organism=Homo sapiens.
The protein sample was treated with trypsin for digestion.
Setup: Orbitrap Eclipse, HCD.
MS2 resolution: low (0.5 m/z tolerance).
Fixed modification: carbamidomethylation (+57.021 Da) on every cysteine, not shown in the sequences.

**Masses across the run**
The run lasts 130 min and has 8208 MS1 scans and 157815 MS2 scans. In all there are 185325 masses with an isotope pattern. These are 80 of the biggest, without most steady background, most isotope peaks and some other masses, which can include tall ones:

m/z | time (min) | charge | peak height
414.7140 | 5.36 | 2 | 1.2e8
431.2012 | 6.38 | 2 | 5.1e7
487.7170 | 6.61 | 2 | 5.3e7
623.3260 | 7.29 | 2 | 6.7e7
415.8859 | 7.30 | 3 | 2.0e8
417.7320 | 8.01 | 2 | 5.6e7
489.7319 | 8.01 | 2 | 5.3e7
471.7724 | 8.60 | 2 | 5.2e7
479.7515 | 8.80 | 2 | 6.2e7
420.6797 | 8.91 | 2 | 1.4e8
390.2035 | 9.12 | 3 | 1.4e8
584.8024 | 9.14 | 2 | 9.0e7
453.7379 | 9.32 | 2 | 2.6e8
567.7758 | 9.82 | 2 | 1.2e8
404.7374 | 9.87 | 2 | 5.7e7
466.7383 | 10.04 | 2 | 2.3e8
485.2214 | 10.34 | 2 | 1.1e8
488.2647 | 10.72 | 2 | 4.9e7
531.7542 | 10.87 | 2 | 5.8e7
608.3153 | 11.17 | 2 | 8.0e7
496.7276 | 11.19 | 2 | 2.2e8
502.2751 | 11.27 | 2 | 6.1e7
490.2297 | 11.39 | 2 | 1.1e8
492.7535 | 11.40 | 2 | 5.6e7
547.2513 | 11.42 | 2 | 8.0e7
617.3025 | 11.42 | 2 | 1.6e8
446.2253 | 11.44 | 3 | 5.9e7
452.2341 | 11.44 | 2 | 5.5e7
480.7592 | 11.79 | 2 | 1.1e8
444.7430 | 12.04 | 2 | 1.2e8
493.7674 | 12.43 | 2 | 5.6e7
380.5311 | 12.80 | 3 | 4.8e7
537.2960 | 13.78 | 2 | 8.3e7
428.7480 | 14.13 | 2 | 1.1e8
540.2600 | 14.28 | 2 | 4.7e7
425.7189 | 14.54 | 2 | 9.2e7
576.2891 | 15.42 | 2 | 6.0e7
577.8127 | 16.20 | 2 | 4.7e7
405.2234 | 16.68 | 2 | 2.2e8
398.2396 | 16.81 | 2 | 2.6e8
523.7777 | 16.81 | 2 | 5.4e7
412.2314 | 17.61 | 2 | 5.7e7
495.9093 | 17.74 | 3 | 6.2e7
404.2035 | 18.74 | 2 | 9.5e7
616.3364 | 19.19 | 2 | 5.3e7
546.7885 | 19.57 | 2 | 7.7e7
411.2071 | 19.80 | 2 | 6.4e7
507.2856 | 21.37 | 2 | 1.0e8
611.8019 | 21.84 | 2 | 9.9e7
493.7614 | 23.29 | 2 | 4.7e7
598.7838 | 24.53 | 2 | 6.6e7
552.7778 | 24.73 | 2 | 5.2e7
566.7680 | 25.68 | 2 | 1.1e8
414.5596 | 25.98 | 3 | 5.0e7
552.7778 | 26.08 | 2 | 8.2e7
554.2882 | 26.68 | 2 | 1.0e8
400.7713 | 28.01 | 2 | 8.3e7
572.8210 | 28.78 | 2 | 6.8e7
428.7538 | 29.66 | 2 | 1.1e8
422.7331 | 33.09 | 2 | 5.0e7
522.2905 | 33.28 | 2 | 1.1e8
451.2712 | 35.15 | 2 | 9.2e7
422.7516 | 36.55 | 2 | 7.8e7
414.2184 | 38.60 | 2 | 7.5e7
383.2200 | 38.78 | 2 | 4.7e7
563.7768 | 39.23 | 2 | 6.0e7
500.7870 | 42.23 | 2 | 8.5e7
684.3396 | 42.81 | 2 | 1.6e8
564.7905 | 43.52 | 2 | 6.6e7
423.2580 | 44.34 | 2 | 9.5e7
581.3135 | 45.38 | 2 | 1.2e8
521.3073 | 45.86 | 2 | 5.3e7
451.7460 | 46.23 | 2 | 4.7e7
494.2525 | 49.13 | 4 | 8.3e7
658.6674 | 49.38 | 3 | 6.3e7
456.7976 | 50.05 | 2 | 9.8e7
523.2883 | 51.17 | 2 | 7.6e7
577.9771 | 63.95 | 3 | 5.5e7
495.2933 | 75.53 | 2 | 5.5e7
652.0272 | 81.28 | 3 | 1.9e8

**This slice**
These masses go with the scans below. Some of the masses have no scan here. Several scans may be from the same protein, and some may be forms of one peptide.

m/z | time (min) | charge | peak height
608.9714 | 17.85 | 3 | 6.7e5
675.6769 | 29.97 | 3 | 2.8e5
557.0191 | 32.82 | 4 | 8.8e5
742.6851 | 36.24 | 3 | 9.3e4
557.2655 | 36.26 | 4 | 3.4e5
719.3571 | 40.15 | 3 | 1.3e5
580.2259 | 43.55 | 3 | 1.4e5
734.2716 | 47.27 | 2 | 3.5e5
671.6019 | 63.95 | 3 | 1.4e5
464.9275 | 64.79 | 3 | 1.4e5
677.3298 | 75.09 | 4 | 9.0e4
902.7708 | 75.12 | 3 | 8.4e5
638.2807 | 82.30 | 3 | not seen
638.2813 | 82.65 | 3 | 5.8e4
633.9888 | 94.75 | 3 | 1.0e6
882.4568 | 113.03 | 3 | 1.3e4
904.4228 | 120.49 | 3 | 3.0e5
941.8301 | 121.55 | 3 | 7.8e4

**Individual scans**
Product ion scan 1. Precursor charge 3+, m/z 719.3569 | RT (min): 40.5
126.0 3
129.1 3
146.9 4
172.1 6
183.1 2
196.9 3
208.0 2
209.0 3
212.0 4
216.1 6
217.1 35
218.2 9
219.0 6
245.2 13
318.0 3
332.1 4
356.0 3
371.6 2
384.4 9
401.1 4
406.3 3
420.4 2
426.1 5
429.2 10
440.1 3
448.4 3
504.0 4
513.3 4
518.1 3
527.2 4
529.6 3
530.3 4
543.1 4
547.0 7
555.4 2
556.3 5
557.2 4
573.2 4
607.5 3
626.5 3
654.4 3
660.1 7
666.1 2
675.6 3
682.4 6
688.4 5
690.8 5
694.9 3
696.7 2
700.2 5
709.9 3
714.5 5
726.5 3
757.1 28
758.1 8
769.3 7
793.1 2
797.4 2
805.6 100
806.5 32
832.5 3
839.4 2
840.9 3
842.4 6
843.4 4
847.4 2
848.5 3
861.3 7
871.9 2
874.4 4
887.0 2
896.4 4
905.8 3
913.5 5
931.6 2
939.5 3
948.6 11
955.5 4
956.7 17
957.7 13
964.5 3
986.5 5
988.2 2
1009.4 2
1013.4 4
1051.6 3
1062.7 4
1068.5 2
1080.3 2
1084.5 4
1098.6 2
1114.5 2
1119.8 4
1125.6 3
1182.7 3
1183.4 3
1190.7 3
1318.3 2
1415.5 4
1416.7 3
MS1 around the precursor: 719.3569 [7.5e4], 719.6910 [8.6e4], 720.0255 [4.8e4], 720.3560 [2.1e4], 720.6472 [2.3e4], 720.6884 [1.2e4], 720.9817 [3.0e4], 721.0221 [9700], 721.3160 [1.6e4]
Fragment assignments:
y4: 429.2
y5 +N: 543.1
y8 +APQ: 839.4
y9 +G: 896.4
y10 +L: 1009.4
y15 2+: 757.1
y16 2+ +P: 805.6
y19 2+ +SSQ: 956.7
b2 +ML: 245.2
a2: 217.1
Likeliest peptide: MLSSQPPPHGDLGAPQNPNAK (99%)
Source protein: Integrin beta-4 (ITGB4, P16144)

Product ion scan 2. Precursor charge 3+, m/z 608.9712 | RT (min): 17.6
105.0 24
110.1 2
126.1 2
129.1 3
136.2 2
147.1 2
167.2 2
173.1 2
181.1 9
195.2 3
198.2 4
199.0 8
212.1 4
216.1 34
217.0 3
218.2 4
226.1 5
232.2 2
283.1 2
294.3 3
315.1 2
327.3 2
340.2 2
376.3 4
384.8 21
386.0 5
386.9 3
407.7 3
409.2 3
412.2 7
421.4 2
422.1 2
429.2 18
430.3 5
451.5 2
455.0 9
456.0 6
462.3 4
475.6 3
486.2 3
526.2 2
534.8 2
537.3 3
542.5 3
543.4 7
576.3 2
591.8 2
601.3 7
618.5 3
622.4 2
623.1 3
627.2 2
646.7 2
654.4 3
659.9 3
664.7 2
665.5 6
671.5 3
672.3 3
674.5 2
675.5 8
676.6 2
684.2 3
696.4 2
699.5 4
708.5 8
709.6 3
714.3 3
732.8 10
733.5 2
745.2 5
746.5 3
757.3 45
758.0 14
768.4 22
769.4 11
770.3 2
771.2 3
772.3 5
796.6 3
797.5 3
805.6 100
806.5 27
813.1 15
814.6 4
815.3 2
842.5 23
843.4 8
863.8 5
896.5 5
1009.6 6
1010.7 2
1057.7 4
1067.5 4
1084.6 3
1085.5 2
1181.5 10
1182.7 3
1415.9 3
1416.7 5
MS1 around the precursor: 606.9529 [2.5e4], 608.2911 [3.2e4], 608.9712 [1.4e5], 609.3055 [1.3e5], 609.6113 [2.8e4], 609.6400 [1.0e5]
Against scan 1, the neutral mass is about 331.16 Da lighter. Recurring here: that scan's y4, y5, y9, y10, y15 2+ and y16 2+.
Fragment assignments:
y1 +K: 147.1
y2 +A: 218.2
y4 +PN: 429.2
y5 +N: 543.4
y7 +PQ: 768.4
y7 2+: 384.8
y9 +GA: 896.5
y10 +L: 1009.6
y12 +GD: 1181.5
y13 2+ +H: 659.9
y14 +P: 1415.9
y14 2+: 708.5
y15 2+ +P: 757.3
y16 2+ +P: 805.6
b2 +SQ: 216.1
b11: 1057.7
y1-H2O: 129.1
immonium H: 110.1
y4 iso1: 430.3
y7 iso1: 769.4
y10 iso1: 1010.7
y12 iso1: 1182.7
Likeliest peptide: SQPPPHGDLGAPQNPNAK (99%)
Source protein: Integrin beta-4 (ITGB4, P16144)

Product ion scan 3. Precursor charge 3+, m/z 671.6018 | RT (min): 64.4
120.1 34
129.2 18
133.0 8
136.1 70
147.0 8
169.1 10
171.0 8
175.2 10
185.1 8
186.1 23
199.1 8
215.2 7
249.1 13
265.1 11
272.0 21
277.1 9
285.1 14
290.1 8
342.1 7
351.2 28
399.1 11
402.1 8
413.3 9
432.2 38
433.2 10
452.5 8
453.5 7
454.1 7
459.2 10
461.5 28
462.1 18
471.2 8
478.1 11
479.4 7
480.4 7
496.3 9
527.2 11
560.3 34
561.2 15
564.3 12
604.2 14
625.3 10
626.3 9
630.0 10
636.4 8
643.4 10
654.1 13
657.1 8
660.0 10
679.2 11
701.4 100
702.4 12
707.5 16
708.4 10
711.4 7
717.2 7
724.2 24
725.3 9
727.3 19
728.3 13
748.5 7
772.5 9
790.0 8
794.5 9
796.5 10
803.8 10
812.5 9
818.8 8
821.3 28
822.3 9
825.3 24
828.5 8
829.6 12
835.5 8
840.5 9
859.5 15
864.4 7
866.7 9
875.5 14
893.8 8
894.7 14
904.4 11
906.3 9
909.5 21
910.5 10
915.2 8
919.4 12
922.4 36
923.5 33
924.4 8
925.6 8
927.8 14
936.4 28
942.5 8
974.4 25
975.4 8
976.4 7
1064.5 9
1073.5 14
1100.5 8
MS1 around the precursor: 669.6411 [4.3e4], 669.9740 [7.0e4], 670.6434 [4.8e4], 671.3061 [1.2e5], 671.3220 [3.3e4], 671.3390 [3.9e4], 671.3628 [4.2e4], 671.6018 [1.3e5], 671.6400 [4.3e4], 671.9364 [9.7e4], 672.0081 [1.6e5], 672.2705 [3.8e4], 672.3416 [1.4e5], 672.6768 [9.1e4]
Fragment assignments:
y1 +R: 175.2
y3 +CP: 432.2
y4 +Q: 560.3
y5 +F: 707.5
y6 +N: 821.3
y7 +D: 936.4
b2 2+ +YE: 147.0
b4 +GQ: 478.1
b5 +F: 625.3
b11 2+: 727.3
a2: 265.1
immonium F: 120.1
immonium Y: 136.1
y3 iso1: 433.2
y4 iso1: 561.2
y5 iso1: 708.4
y6 iso1: 822.3
Likeliest peptide: YEGQFCEYDNFQCPR (99%)
Source protein: Integrin beta-4 (ITGB4, P16144)

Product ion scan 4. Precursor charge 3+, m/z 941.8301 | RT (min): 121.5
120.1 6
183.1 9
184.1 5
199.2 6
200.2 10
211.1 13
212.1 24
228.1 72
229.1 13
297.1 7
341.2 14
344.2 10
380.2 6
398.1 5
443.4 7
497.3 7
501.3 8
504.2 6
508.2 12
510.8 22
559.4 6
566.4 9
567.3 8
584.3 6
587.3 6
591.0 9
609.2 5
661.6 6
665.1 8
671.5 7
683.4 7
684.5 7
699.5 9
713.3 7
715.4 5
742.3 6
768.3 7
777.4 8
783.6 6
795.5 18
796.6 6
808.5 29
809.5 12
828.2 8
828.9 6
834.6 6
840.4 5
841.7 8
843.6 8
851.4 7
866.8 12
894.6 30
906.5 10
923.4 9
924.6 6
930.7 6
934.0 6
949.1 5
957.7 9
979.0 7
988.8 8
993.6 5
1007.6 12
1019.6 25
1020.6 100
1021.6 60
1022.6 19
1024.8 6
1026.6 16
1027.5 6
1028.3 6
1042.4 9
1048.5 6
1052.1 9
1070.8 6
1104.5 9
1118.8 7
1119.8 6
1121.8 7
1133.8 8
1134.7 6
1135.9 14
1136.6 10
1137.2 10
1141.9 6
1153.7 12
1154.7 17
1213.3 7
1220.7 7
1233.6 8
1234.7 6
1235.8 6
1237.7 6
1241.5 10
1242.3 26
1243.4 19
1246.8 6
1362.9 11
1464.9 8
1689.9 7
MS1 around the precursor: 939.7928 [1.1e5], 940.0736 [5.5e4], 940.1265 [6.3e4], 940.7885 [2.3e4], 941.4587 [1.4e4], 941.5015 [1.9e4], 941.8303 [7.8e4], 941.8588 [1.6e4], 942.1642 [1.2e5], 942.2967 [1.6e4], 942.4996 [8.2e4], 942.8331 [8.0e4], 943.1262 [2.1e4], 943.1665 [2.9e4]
Fragment assignments:
y4: 584.3
y5 +S: 671.5
y6 +H: 808.5
y7 +N(deam): 923.4
y8 +P: 1020.6
y8 2+: 510.8
y9 +L: 1133.8
y10 +L: 1246.8
y13 2+ +VED: 795.5
y15 2+ +VV: 894.6
y17 2+ +TS: 988.8
y20 2+ +PAQ: 1136.6
y22 2+ +PN: 1242.3
b2 +LN: 228.1
b3 +I: 341.2
y4-H2O: 566.4
y7-NH3: 906.5
b10-NH3: 1019.6
a2: 200.2
b2-NH3 or y3 2+: 211.1
immonium F: 120.1
y6 iso1: 809.5
y8 iso1: 1021.6
y9 iso1: 1134.7
Likeliest peptide: LNIPNPAQTSVVVEDLLPN(deam)HSYVFR (98%)
Source protein: Integrin beta-4 (ITGB4, P16144)

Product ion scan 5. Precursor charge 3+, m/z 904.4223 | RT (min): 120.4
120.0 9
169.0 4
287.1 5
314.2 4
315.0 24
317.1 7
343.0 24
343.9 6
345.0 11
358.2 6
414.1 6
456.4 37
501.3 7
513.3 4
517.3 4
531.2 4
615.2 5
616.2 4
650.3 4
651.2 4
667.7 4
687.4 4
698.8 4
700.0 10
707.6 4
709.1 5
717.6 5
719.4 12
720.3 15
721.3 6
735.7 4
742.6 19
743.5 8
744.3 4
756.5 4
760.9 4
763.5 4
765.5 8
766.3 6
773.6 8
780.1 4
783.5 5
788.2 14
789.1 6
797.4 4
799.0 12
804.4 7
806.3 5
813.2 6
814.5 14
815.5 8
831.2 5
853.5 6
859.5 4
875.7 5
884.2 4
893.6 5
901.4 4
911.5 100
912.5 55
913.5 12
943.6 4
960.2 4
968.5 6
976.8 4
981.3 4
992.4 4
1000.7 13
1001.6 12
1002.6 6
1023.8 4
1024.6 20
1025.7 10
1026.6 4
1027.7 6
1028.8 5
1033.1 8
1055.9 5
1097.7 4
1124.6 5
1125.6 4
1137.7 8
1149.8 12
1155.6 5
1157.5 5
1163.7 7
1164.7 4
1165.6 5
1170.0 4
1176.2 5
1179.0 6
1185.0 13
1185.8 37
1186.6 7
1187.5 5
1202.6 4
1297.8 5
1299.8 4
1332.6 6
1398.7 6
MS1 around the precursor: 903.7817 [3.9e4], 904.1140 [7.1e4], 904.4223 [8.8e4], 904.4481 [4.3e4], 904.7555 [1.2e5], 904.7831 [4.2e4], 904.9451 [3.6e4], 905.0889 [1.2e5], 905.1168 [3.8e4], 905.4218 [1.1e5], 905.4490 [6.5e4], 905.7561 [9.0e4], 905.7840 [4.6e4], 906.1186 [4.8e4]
Fragment assignments:
y7: 765.5
y11: 1185.8
y12 +N: 1299.8
y15 2+ +PSL: 799.0
b19 2+: 1024.6
immonium F: 120.0
Likeliest peptide: SDESAMSFYPPSLNDASFTLIGFSK (80%)
Source protein: Mitochondrial protein C2orf69 (C2orf69, Q8N8R5), if the peptide is right

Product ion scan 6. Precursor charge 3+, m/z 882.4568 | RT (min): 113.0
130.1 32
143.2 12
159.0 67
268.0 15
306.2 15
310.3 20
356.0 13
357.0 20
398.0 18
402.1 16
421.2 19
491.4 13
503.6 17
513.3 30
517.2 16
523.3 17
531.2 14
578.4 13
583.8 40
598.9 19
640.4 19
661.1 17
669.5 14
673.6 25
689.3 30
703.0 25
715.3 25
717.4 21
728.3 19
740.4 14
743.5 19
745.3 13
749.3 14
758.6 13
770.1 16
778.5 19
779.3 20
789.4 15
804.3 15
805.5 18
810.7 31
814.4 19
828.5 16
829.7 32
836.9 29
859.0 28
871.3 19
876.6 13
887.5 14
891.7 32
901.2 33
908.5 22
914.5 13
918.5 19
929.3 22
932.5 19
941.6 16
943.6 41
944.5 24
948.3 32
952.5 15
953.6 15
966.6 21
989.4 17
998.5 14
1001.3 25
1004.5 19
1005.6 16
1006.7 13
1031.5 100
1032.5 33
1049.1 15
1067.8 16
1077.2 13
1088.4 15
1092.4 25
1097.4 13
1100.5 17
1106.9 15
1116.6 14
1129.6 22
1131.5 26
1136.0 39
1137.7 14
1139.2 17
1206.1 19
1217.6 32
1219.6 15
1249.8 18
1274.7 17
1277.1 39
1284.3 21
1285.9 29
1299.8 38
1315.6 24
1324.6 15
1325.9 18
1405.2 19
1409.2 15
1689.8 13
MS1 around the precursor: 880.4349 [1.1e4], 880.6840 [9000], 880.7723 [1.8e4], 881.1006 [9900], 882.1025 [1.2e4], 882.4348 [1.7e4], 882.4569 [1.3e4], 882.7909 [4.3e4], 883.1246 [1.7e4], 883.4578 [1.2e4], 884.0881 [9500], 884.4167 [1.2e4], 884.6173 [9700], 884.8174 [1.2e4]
Fragment assignments:
y5: 513.3
y7 +TT: 715.3
y8 +N: 829.7
y9 +N: 943.6
y10 +W: 1129.6
y12 +GL: 1299.8
y19 2+: 1088.4
y20 2+ +G: 1116.6
b8 2+: 402.1
b9 +E: 932.5
b10 +V: 1031.5
b11 +W: 1217.6
y1-NH3: 130.1
b7-H2O: 728.3
precursor-H2O 3+: 876.6
immonium W: 159.0
y9 iso1: 944.5
b10 iso1: 1032.5
Likeliest peptide: RLGSGQFGEVWEGLWNNTTPVAVK (99%)
Source protein: Tyrosine-protein kinase FRK (FRK, P42685)

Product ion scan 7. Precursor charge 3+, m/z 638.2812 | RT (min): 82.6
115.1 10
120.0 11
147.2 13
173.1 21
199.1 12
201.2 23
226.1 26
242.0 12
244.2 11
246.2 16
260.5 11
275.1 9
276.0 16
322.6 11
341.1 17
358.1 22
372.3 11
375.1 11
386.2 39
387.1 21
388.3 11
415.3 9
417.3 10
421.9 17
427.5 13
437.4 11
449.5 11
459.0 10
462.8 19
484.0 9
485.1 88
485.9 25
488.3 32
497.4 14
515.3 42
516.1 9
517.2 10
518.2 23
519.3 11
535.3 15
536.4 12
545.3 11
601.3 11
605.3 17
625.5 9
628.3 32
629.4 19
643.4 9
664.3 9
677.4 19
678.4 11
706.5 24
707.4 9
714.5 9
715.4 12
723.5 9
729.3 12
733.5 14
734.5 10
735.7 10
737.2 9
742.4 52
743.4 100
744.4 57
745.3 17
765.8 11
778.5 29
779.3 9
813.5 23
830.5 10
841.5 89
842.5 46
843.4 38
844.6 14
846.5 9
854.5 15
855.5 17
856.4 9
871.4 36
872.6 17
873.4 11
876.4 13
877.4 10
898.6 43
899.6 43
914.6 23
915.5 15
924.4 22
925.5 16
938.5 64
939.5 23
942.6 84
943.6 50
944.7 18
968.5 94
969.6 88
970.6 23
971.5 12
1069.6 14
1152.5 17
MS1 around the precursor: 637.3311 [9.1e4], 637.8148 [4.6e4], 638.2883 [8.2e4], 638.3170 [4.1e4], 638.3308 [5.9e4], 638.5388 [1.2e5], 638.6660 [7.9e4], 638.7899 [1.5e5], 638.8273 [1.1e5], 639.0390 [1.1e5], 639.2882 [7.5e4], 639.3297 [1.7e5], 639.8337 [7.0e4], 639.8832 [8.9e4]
Fragment assignments:
y1 +K: 147.2
y2 +Q: 275.1
y4 +EL: 517.2
y5 +C: 677.4
y6 +T: 778.5
y7 +C: 938.5
y9 +DV: 1152.5
b4: 375.1
b6 +II: 601.3
b8 +CD: 876.4
b7-H2O: 743.4
b5 or b9 2+: 488.3
b7-H2O iso1: 744.4
y6 iso1: 779.3
b8 iso1: 877.4
y7 iso1: 939.5
Likeliest peptide: MDAGIICDVCTCELQK (90%)
Source protein: Integrin beta-4 (ITGB4, P16144)

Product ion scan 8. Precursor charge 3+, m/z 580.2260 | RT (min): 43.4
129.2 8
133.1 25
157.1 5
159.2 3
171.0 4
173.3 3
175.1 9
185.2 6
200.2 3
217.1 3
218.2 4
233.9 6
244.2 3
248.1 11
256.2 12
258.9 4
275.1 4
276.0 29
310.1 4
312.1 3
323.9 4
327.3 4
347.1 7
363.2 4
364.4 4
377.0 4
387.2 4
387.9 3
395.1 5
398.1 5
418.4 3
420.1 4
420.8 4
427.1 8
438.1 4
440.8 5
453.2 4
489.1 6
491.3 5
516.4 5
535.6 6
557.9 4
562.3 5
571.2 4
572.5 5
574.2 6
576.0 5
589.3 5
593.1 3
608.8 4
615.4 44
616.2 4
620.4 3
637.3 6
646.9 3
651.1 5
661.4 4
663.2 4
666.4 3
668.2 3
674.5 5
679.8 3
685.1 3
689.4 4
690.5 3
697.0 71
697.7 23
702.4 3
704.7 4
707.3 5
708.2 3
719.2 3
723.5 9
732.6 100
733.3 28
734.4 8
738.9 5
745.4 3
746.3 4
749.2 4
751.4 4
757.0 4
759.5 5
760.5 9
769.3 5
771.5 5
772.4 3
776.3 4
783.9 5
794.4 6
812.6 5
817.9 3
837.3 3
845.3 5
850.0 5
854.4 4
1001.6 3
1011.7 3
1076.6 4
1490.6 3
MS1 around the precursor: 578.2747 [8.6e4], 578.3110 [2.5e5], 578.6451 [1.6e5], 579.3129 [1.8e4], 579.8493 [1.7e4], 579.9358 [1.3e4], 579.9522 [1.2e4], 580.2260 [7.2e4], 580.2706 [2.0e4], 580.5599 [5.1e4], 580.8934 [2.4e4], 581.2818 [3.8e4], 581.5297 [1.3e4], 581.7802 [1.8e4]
Fragment assignments:
y1 +R: 175.1
y6 2+: 427.1
y9 2+ +CTD: 615.4
y10 2+ +Y: 697.0
y11 2+ +A: 732.6
b2 +DC: 276.0
b3 +A: 347.1
y11-H2O 2+: 723.5
a2: 248.1
Likeliest peptide: DCAYCTDEMFRDR (99%)
Source protein: Integrin beta-4 (ITGB4, P16144)

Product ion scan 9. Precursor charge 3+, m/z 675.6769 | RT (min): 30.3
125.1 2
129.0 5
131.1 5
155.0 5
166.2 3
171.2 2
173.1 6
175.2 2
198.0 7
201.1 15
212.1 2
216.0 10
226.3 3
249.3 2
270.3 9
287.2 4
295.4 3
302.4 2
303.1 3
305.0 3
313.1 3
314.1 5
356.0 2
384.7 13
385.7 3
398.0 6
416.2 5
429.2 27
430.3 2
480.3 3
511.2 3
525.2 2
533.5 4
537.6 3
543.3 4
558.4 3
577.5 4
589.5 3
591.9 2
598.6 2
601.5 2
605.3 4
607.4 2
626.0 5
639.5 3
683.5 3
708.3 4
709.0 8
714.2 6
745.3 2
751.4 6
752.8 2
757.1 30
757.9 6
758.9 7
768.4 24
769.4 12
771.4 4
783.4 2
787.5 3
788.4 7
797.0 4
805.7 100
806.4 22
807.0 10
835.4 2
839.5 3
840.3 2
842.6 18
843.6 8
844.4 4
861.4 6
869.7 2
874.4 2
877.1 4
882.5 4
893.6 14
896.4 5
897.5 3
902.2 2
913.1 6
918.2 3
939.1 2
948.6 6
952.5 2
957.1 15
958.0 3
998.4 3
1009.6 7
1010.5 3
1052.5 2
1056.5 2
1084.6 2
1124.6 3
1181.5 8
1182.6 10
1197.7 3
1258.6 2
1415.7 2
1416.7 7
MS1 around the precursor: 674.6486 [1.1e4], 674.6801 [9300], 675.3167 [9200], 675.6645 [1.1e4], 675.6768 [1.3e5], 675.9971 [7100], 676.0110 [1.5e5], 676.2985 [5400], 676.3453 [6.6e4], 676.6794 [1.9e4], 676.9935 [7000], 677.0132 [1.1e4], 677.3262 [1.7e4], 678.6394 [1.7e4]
Compared with scan 1, the neutral mass is about 131.04 Da lighter. Shared peaks include that scan's y4, y5, y8, y9, y10, y15 2+ and y16 2+.
Fragment assignments:
y4: 429.2
y5 +N: 543.3
y7 +PQ: 768.4
y7 2+: 384.7
y8 +A: 839.5
y9 +G: 896.4
y10 +L: 1009.6
y11 +D: 1124.6
y12 +G: 1181.5
y14 +PH: 1415.7
y15 2+ +P: 757.1
y16 2+ +P: 805.7
y18 2+ +SQ: 913.1
b2 +LS: 201.1
b4 +SQ: 416.2
y5-H2O: 525.2
y7-NH3: 751.4
b3-H2O: 270.3
a2: 173.1
y4 iso1: 430.3
y7 iso1: 769.4
y8 iso1: 840.3
y9 iso1: 897.5
y10 iso1: 1010.5
Likeliest peptide: LSSQPPPHGDLGAPQNPNAK (99%)
Source protein: Integrin beta-4 (ITGB4, P16144)

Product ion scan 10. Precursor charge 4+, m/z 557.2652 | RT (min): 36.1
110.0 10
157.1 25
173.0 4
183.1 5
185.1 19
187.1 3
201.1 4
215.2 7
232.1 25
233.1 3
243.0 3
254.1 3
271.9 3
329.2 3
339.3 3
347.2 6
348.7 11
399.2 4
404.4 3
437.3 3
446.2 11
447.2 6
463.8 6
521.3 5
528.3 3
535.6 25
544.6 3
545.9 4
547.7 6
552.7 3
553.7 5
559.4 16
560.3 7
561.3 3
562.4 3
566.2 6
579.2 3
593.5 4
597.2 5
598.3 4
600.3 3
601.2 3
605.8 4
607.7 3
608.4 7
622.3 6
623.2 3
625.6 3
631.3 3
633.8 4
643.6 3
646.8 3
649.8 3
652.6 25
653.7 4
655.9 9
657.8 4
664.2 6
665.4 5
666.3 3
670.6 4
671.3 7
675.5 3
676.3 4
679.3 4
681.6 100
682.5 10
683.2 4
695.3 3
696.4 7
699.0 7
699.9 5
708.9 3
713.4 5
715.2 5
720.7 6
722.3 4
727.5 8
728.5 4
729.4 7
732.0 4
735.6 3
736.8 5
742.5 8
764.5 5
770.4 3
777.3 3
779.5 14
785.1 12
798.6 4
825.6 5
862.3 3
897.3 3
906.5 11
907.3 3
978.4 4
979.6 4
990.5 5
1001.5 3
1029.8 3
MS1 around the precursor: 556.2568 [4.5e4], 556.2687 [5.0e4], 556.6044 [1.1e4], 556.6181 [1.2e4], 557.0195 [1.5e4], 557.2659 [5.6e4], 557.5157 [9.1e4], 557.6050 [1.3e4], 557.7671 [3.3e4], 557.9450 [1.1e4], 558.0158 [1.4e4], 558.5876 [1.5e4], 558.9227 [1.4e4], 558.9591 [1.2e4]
Fragment assignments:
y2 +GR: 232.1
y3 +N(deam): 347.2
y4 +V: 446.2
y5 +L: 559.4
y6 +H: 696.4
y6 2+: 348.7
y18 3+: 652.6
y19 3+ +S: 681.6
b2 +SP: 185.1
b11 2+: 535.6
a2 or y1-H2O: 157.1
immonium H: 110.0
y5 iso1: 560.3
Likeliest peptide: SPSGSQRPSVSDDTEHLVN(deam)GR (98%)
Source protein: a variant or close relative of Integrin beta-4 (ITGB4, P16144)

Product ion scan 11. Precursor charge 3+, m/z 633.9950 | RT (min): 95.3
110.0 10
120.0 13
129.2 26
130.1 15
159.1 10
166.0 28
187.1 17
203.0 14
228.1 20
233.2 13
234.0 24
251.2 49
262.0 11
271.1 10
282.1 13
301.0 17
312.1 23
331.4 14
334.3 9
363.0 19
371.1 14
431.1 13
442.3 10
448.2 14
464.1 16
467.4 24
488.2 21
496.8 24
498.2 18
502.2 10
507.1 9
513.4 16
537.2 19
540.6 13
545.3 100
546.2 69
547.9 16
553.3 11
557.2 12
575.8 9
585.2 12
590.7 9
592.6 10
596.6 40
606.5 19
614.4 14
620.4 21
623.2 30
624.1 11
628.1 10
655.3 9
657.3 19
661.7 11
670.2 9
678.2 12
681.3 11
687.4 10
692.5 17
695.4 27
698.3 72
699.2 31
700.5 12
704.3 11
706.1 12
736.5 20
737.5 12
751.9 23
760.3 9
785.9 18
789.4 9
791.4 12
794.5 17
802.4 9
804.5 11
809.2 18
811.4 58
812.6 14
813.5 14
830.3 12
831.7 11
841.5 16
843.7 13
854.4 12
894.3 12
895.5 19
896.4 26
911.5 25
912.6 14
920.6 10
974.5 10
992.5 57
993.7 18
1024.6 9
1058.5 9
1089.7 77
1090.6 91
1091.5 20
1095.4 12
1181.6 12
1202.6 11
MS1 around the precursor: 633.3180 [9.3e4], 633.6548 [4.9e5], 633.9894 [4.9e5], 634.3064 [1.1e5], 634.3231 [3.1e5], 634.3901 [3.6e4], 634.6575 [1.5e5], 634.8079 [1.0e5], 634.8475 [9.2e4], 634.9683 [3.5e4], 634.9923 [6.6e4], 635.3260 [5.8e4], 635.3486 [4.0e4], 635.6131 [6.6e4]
Fragment assignments:
y5: 623.2
y8 +SGK: 895.5
y8 2+: 448.2
y9 +P: 992.5
y9 2+: 496.8
y10 +P: 1089.7
y10 2+: 545.3
y11 +L: 1202.6
y13 2+ +NW: 751.9
y15 3+ +HF: 596.6
b2 +IH: 251.2
b5 +FNW: 698.3
b6 +L: 811.4
b2-H2O: 233.2
b5-NH3: 681.3
immonium H: 110.0
immonium F: 120.0
immonium W: 159.1
y5 iso1: 624.1
b5 iso1: 699.2
b6 iso1: 812.6
y9 iso1: 993.7
Likeliest peptide: IHFNWLPPSGKPMGYR (99%)
Source protein: Integrin beta-4 (ITGB4, P16144)

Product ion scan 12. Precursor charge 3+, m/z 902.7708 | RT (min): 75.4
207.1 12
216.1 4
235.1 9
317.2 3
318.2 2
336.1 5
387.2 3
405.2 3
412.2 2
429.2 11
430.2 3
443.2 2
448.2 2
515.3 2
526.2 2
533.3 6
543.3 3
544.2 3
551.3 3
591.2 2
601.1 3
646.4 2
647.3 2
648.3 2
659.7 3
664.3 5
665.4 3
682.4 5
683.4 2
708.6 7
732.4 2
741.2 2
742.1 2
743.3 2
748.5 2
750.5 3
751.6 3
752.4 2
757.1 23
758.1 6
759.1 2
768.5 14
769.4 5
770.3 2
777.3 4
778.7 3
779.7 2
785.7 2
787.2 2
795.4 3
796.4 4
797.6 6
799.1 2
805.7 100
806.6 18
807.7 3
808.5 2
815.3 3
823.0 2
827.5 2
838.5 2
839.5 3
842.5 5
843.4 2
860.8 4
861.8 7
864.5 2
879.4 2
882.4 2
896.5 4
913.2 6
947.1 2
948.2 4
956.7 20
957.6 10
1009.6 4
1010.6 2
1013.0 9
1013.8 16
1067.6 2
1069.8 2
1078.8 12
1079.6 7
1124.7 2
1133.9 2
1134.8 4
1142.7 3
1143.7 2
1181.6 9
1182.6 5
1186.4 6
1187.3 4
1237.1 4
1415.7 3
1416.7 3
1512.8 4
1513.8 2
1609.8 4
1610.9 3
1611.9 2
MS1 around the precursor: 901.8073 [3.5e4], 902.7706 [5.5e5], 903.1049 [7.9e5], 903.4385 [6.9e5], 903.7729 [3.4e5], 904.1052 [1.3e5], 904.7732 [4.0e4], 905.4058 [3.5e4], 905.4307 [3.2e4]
Against scan 1, this peptide measures about 550.24 Da heavier. The peaks in common include scan 1's y4, y5, y8, y9, y10, y15 2+, y16 2+ and y19 2+. Shifted by that mass: scan 1's b2 to 795.4 (b7 here).
Fragment assignments:
y4: 429.2
y5 +N: 543.3
y7 +PQ: 768.5
y8 +A: 839.5
y9 +G: 896.5
y10 +L: 1009.6
y11 +D: 1124.7
y12 +G: 1181.6
y14 +PH: 1415.7
y14 2+: 708.6
y15 +P: 1512.8
y15 2+: 757.1
y16 +P: 1609.8
y16 2+: 805.7
y19 2+ +SSQ: 956.7
y20 2+ +L: 1013.0
y21 2+ +M: 1078.8
y22 2+ +Q: 1142.7
b2 +SF: 235.1
b3 +T: 336.1
b5 +SQ: 551.3
b6 +M: 682.4
b7 +L: 795.4
b8 +S: 882.4
b4-H2O: 405.2
b5-H2O: 533.3
b6-H2O: 664.3
b7-H2O: 777.3
b8-H2O: 864.5
a2: 207.1
y4 iso1: 430.2
b6-H2O iso1: 665.4
b6 iso1: 683.4
y7 iso1: 769.4
y10 iso1: 1010.6
y12 iso1: 1182.6
y14 iso1: 1416.7
y15 iso1: 1513.8
y16 iso1: 1610.9
Likeliest peptide: SFTSQMLSSQPPPHGDLGAPQNPNAK (99%)
Source protein: Integrin beta-4 (ITGB4, P16144)

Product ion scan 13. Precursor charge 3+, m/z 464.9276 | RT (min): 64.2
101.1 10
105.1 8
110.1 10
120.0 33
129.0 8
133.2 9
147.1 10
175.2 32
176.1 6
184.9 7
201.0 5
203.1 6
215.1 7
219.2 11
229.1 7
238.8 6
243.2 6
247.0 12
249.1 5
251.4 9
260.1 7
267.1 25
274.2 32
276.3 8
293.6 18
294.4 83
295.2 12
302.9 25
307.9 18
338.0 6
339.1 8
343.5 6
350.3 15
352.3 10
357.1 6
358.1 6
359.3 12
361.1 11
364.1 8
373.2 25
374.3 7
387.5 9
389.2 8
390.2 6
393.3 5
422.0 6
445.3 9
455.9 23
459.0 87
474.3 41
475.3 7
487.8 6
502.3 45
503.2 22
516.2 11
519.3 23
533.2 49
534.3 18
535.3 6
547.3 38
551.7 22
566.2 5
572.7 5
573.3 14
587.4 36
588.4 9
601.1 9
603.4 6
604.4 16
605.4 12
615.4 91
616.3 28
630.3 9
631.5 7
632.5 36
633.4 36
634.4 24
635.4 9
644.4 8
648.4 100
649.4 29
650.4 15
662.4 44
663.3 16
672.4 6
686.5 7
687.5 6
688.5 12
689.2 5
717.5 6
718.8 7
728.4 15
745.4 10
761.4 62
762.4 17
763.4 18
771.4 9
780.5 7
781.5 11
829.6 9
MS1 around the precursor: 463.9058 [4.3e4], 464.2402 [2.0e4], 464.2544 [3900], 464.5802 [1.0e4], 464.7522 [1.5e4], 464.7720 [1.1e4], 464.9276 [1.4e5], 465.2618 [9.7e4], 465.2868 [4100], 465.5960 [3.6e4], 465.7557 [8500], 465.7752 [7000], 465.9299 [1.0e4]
Fragment assignments:
y1 +K: 147.1
y4 +MLR: 547.3
y4 2+: 274.2
b2 +KF: 276.3
b4 +QE: 533.2
b4 2+: 267.1
b5 +A: 604.4
b6 +L: 717.5
b6 2+: 359.3
b4-NH3: 516.2
a1: 101.1
precursor-H2O 3+: 459.0
immonium F: 120.0
b4 iso1: 534.3
Likeliest peptide: KFQEALEMLRK (99%)
Source protein: Sodium channel protein type 10 subunit alpha (SCN10A, Q9Y5Y9)

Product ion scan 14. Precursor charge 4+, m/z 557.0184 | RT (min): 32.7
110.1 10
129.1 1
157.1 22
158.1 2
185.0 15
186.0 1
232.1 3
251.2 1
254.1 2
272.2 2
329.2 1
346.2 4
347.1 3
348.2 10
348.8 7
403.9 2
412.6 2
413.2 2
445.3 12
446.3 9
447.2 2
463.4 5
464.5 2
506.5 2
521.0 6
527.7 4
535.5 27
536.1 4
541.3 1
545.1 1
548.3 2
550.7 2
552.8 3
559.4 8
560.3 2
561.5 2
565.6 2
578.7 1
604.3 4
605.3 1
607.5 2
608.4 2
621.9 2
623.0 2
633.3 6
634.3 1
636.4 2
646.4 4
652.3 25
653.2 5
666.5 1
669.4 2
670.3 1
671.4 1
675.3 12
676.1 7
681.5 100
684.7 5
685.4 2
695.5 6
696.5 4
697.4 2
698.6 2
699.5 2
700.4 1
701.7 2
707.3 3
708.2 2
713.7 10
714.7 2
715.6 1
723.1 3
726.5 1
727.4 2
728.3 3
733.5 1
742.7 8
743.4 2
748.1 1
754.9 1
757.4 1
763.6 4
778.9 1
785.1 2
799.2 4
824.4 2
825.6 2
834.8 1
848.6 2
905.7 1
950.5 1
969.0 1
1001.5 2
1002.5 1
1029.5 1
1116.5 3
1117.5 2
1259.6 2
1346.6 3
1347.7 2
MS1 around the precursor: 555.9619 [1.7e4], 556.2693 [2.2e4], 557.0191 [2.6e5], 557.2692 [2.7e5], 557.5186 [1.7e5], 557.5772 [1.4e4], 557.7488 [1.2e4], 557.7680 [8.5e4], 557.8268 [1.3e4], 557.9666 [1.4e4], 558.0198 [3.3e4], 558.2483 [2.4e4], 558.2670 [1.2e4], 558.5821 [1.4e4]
Against scan 10, the neutral mass is about 0.99 Da lighter. Recurring here: that scan's b2, b11 2+, y2, y18 3+ and y19 3+.
Fragment assignments:
y2 +GR: 232.1
y3 +N: 346.2
y4 +V: 445.3
y6 +HL: 695.5
y6 2+: 348.2
y8 2+ +TE: 463.4
y9 2+ +D: 521.0
y14 2+: 763.6
y18 3+: 652.3
y19 3+ +S: 681.5
y20 3+ +P: 713.7
b2 +SP: 185.0
b11 2+: 535.5
a2 or y1-H2O: 157.1
immonium H: 110.1
Likeliest peptide: SPSGSQRPSVSDDTEHLVNGR (99%)
Source protein: a variant or close relative of Integrin beta-4 (ITGB4, P16144)

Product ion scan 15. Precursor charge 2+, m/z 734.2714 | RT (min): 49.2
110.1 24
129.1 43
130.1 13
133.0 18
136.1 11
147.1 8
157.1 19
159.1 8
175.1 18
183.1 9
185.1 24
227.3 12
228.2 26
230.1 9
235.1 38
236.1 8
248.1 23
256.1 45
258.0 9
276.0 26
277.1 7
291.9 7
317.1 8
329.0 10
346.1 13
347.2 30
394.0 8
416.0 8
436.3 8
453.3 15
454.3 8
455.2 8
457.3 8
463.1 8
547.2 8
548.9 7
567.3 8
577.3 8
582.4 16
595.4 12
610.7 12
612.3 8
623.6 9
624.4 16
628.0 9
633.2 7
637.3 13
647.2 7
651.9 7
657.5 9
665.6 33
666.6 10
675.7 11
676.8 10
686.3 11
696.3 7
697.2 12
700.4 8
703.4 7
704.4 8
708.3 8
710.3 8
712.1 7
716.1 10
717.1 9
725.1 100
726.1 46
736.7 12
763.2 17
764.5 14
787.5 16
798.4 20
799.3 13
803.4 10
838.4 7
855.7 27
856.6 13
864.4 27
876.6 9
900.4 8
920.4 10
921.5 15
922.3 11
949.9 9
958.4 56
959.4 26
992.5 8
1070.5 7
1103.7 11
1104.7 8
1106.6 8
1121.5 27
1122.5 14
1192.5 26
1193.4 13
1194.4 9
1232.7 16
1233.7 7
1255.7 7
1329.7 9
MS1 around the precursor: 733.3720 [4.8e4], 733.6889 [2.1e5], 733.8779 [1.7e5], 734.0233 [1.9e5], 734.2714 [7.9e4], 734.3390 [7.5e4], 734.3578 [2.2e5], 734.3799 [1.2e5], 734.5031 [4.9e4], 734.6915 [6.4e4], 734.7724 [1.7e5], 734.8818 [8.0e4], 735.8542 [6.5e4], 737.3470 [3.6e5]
Compared with scan 8, the neutral mass is about 271.13 Da lighter. Recurring here: that scan's b2, b3 and y1.
Fragment assignments:
y1 +R: 175.1
y3 +MF: 453.3
y4 +E: 582.4
y5 +D: 697.2
y6 +T: 798.4
y7 +C: 958.4
y8 +Y: 1121.5
y9 +A: 1192.5
b2 +DC: 276.0
b3 +A: 347.2
y1-H2O: 157.1
y3-NH3: 436.3
b2-H2O: 258.0
b3-H2O: 329.0
a2: 248.1
precursor-H2O 2+: 725.1
immonium Y: 136.1
y6 iso1: 799.3
y7 iso1: 959.4
y8 iso1: 1122.5
y9 iso1: 1193.4
Likeliest peptide: DCAYCTDEMFR (99%)
Source protein: Integrin beta-4 (ITGB4, P16144)

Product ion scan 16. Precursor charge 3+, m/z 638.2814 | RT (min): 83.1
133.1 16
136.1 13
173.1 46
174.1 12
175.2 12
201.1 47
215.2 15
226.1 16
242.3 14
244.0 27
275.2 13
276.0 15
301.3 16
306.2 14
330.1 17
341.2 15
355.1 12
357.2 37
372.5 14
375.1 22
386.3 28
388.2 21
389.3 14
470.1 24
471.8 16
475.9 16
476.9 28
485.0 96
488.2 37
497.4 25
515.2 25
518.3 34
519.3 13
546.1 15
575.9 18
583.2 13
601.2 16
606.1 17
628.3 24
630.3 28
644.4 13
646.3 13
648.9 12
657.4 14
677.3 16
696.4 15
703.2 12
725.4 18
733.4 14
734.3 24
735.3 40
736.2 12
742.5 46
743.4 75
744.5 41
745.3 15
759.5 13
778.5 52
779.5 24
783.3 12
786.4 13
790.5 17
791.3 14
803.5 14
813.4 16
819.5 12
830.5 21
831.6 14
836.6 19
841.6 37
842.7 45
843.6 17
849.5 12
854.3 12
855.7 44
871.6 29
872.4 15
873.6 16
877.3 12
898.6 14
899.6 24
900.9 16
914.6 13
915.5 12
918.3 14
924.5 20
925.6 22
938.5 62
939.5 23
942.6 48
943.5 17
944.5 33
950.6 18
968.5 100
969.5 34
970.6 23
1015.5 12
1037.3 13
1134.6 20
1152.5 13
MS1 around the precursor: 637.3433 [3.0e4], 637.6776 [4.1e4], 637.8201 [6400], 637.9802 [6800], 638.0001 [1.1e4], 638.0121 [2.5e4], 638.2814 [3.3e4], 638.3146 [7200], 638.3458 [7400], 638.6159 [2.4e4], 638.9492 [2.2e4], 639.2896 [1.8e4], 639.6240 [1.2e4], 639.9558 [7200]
Same precursor as scan 7. The peaks in common include scan 7's b4, b6, y2, y5, y6, y7 and y9.
Fragment assignments:
y2 +QK: 275.2
y3 +L: 388.2
y5 +CE: 677.3
y6 +T: 778.5
y7 +C: 938.5
y9 +DV: 1152.5
b4: 375.1
b6 +II: 601.2
b4-H2O: 357.2
b7-H2O: 743.4
b5 or b9 2+: 488.2
b7-H2O iso1: 744.5
y6 iso1: 779.5
y7 iso1: 939.5
Likeliest peptide: MDAGIICDVCTCELQK (99%)
Source protein: Integrin beta-4 (ITGB4, P16144)

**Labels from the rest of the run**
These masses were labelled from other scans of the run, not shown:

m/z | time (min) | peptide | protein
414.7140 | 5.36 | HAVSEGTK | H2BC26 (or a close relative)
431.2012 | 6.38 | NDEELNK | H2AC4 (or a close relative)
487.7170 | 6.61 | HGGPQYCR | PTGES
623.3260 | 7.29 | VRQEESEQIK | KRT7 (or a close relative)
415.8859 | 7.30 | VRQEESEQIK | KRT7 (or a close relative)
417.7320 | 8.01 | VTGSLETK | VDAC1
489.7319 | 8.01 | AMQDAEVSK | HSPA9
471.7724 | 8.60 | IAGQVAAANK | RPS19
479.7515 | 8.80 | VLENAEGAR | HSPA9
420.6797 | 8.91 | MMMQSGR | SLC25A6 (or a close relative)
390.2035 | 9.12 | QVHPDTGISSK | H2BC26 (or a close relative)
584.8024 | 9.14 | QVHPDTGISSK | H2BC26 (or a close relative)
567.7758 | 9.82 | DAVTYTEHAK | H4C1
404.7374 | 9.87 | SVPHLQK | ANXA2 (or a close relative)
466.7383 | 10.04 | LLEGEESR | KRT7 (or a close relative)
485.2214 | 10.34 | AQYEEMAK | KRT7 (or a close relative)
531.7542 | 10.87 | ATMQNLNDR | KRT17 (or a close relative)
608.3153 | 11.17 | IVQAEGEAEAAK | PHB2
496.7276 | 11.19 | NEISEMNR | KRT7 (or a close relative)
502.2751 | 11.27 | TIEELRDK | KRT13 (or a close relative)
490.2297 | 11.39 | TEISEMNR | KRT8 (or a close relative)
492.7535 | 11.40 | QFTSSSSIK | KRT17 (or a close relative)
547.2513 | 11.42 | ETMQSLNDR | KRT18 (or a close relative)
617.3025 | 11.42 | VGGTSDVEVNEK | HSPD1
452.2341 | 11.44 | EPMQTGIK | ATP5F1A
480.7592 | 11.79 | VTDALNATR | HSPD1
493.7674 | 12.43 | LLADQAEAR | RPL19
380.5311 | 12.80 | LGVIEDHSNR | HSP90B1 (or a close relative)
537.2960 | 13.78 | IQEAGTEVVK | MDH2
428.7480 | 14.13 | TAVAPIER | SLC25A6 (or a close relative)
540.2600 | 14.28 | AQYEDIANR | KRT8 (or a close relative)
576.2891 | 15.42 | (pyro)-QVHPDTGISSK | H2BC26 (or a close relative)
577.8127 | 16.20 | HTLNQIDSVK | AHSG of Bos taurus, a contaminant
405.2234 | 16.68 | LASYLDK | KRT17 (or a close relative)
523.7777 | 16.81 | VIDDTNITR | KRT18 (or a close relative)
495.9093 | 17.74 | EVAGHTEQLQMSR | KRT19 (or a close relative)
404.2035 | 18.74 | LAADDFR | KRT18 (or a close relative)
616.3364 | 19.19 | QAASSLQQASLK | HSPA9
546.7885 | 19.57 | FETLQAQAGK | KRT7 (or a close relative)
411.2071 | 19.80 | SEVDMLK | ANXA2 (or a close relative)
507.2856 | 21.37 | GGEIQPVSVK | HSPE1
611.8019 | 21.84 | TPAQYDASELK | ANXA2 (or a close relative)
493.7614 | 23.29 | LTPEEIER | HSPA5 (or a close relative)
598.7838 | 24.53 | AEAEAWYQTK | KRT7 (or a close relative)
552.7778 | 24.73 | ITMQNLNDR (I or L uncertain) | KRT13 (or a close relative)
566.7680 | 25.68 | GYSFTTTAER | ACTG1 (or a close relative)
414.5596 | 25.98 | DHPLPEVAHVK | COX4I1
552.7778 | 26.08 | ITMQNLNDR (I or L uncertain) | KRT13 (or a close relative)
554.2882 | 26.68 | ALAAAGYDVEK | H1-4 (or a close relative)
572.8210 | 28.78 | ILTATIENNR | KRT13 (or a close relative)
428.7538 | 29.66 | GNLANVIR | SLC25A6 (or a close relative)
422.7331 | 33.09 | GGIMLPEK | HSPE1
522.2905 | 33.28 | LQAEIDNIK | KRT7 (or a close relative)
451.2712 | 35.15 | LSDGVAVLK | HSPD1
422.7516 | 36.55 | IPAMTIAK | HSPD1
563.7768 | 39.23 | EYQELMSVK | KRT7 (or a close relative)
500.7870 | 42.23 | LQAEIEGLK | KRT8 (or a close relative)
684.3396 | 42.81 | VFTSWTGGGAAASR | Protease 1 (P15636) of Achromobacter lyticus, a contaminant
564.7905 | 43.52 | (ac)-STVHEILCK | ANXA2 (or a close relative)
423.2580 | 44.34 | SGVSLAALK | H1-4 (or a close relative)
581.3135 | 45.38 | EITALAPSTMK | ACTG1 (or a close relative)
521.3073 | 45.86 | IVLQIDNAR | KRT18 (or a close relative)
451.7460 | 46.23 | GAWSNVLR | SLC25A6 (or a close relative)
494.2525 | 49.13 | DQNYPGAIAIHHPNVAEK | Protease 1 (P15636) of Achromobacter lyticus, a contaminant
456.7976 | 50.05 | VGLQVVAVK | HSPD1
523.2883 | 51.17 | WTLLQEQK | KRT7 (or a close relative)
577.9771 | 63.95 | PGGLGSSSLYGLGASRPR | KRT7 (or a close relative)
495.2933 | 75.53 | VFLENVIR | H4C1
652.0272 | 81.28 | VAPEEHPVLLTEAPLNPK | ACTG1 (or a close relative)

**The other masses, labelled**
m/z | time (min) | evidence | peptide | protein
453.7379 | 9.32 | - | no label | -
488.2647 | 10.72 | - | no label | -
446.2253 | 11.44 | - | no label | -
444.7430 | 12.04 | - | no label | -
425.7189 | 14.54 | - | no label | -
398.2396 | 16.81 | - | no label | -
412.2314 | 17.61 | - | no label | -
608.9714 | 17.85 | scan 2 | SQPPPHGDLGAPQNPNAK | ITGB4
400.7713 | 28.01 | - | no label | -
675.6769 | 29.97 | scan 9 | LSSQPPPHGDLGAPQNPNAK | ITGB4
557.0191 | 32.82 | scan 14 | SPSGSQRPSVSDDTEHLVNGR | a variant or close relative of ITGB4
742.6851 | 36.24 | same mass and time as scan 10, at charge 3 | SPSGSQRPSVSDDTEHLVN(deam)GR | a variant or close relative of ITGB4
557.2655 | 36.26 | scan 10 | SPSGSQRPSVSDDTEHLVN(deam)GR | a variant or close relative of ITGB4
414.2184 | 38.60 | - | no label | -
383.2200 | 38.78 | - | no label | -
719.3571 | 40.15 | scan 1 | MLSSQPPPHGDLGAPQNPNAK | ITGB4
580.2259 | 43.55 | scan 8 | DCAYCTDEMFRDR | ITGB4
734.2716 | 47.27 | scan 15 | DCAYCTDEMFR | ITGB4
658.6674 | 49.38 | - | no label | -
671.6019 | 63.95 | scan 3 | YEGQFCEYDNFQCPR | ITGB4
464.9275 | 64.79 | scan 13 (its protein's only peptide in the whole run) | KFQEALEMLRK | SCN10A (rests on one peptide)
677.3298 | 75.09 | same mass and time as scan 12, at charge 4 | SFTSQMLSSQPPPHGDLGAPQNPNAK | ITGB4
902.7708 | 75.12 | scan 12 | SFTSQMLSSQPPPHGDLGAPQNPNAK | ITGB4
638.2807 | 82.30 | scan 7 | MDAGIICDVCTCELQK | ITGB4
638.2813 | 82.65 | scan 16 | MDAGIICDVCTCELQK | ITGB4
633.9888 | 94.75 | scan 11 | IHFNWLPPSGKPMGYR | ITGB4
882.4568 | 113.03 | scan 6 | RLGSGQFGEVWEGLWNNTTPVAVK | FRK
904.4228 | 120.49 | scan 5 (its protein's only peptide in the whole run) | SDESAMSFYPPSLNDASFTLIGFSK (uncertain) | C2orf69, if the peptide is right (rests on one peptide)
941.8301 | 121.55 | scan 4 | LNIPNPAQTSVVVEDLLPN(deam)HSYVFR | ITGB4

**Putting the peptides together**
- Scans 1, 2, 3, 4, 7, 8, 9, 10, 11, 12, 14, 15 and 16: 11 peptides of Integrin beta-4 (ITGB4, P16144) or of its close relatives.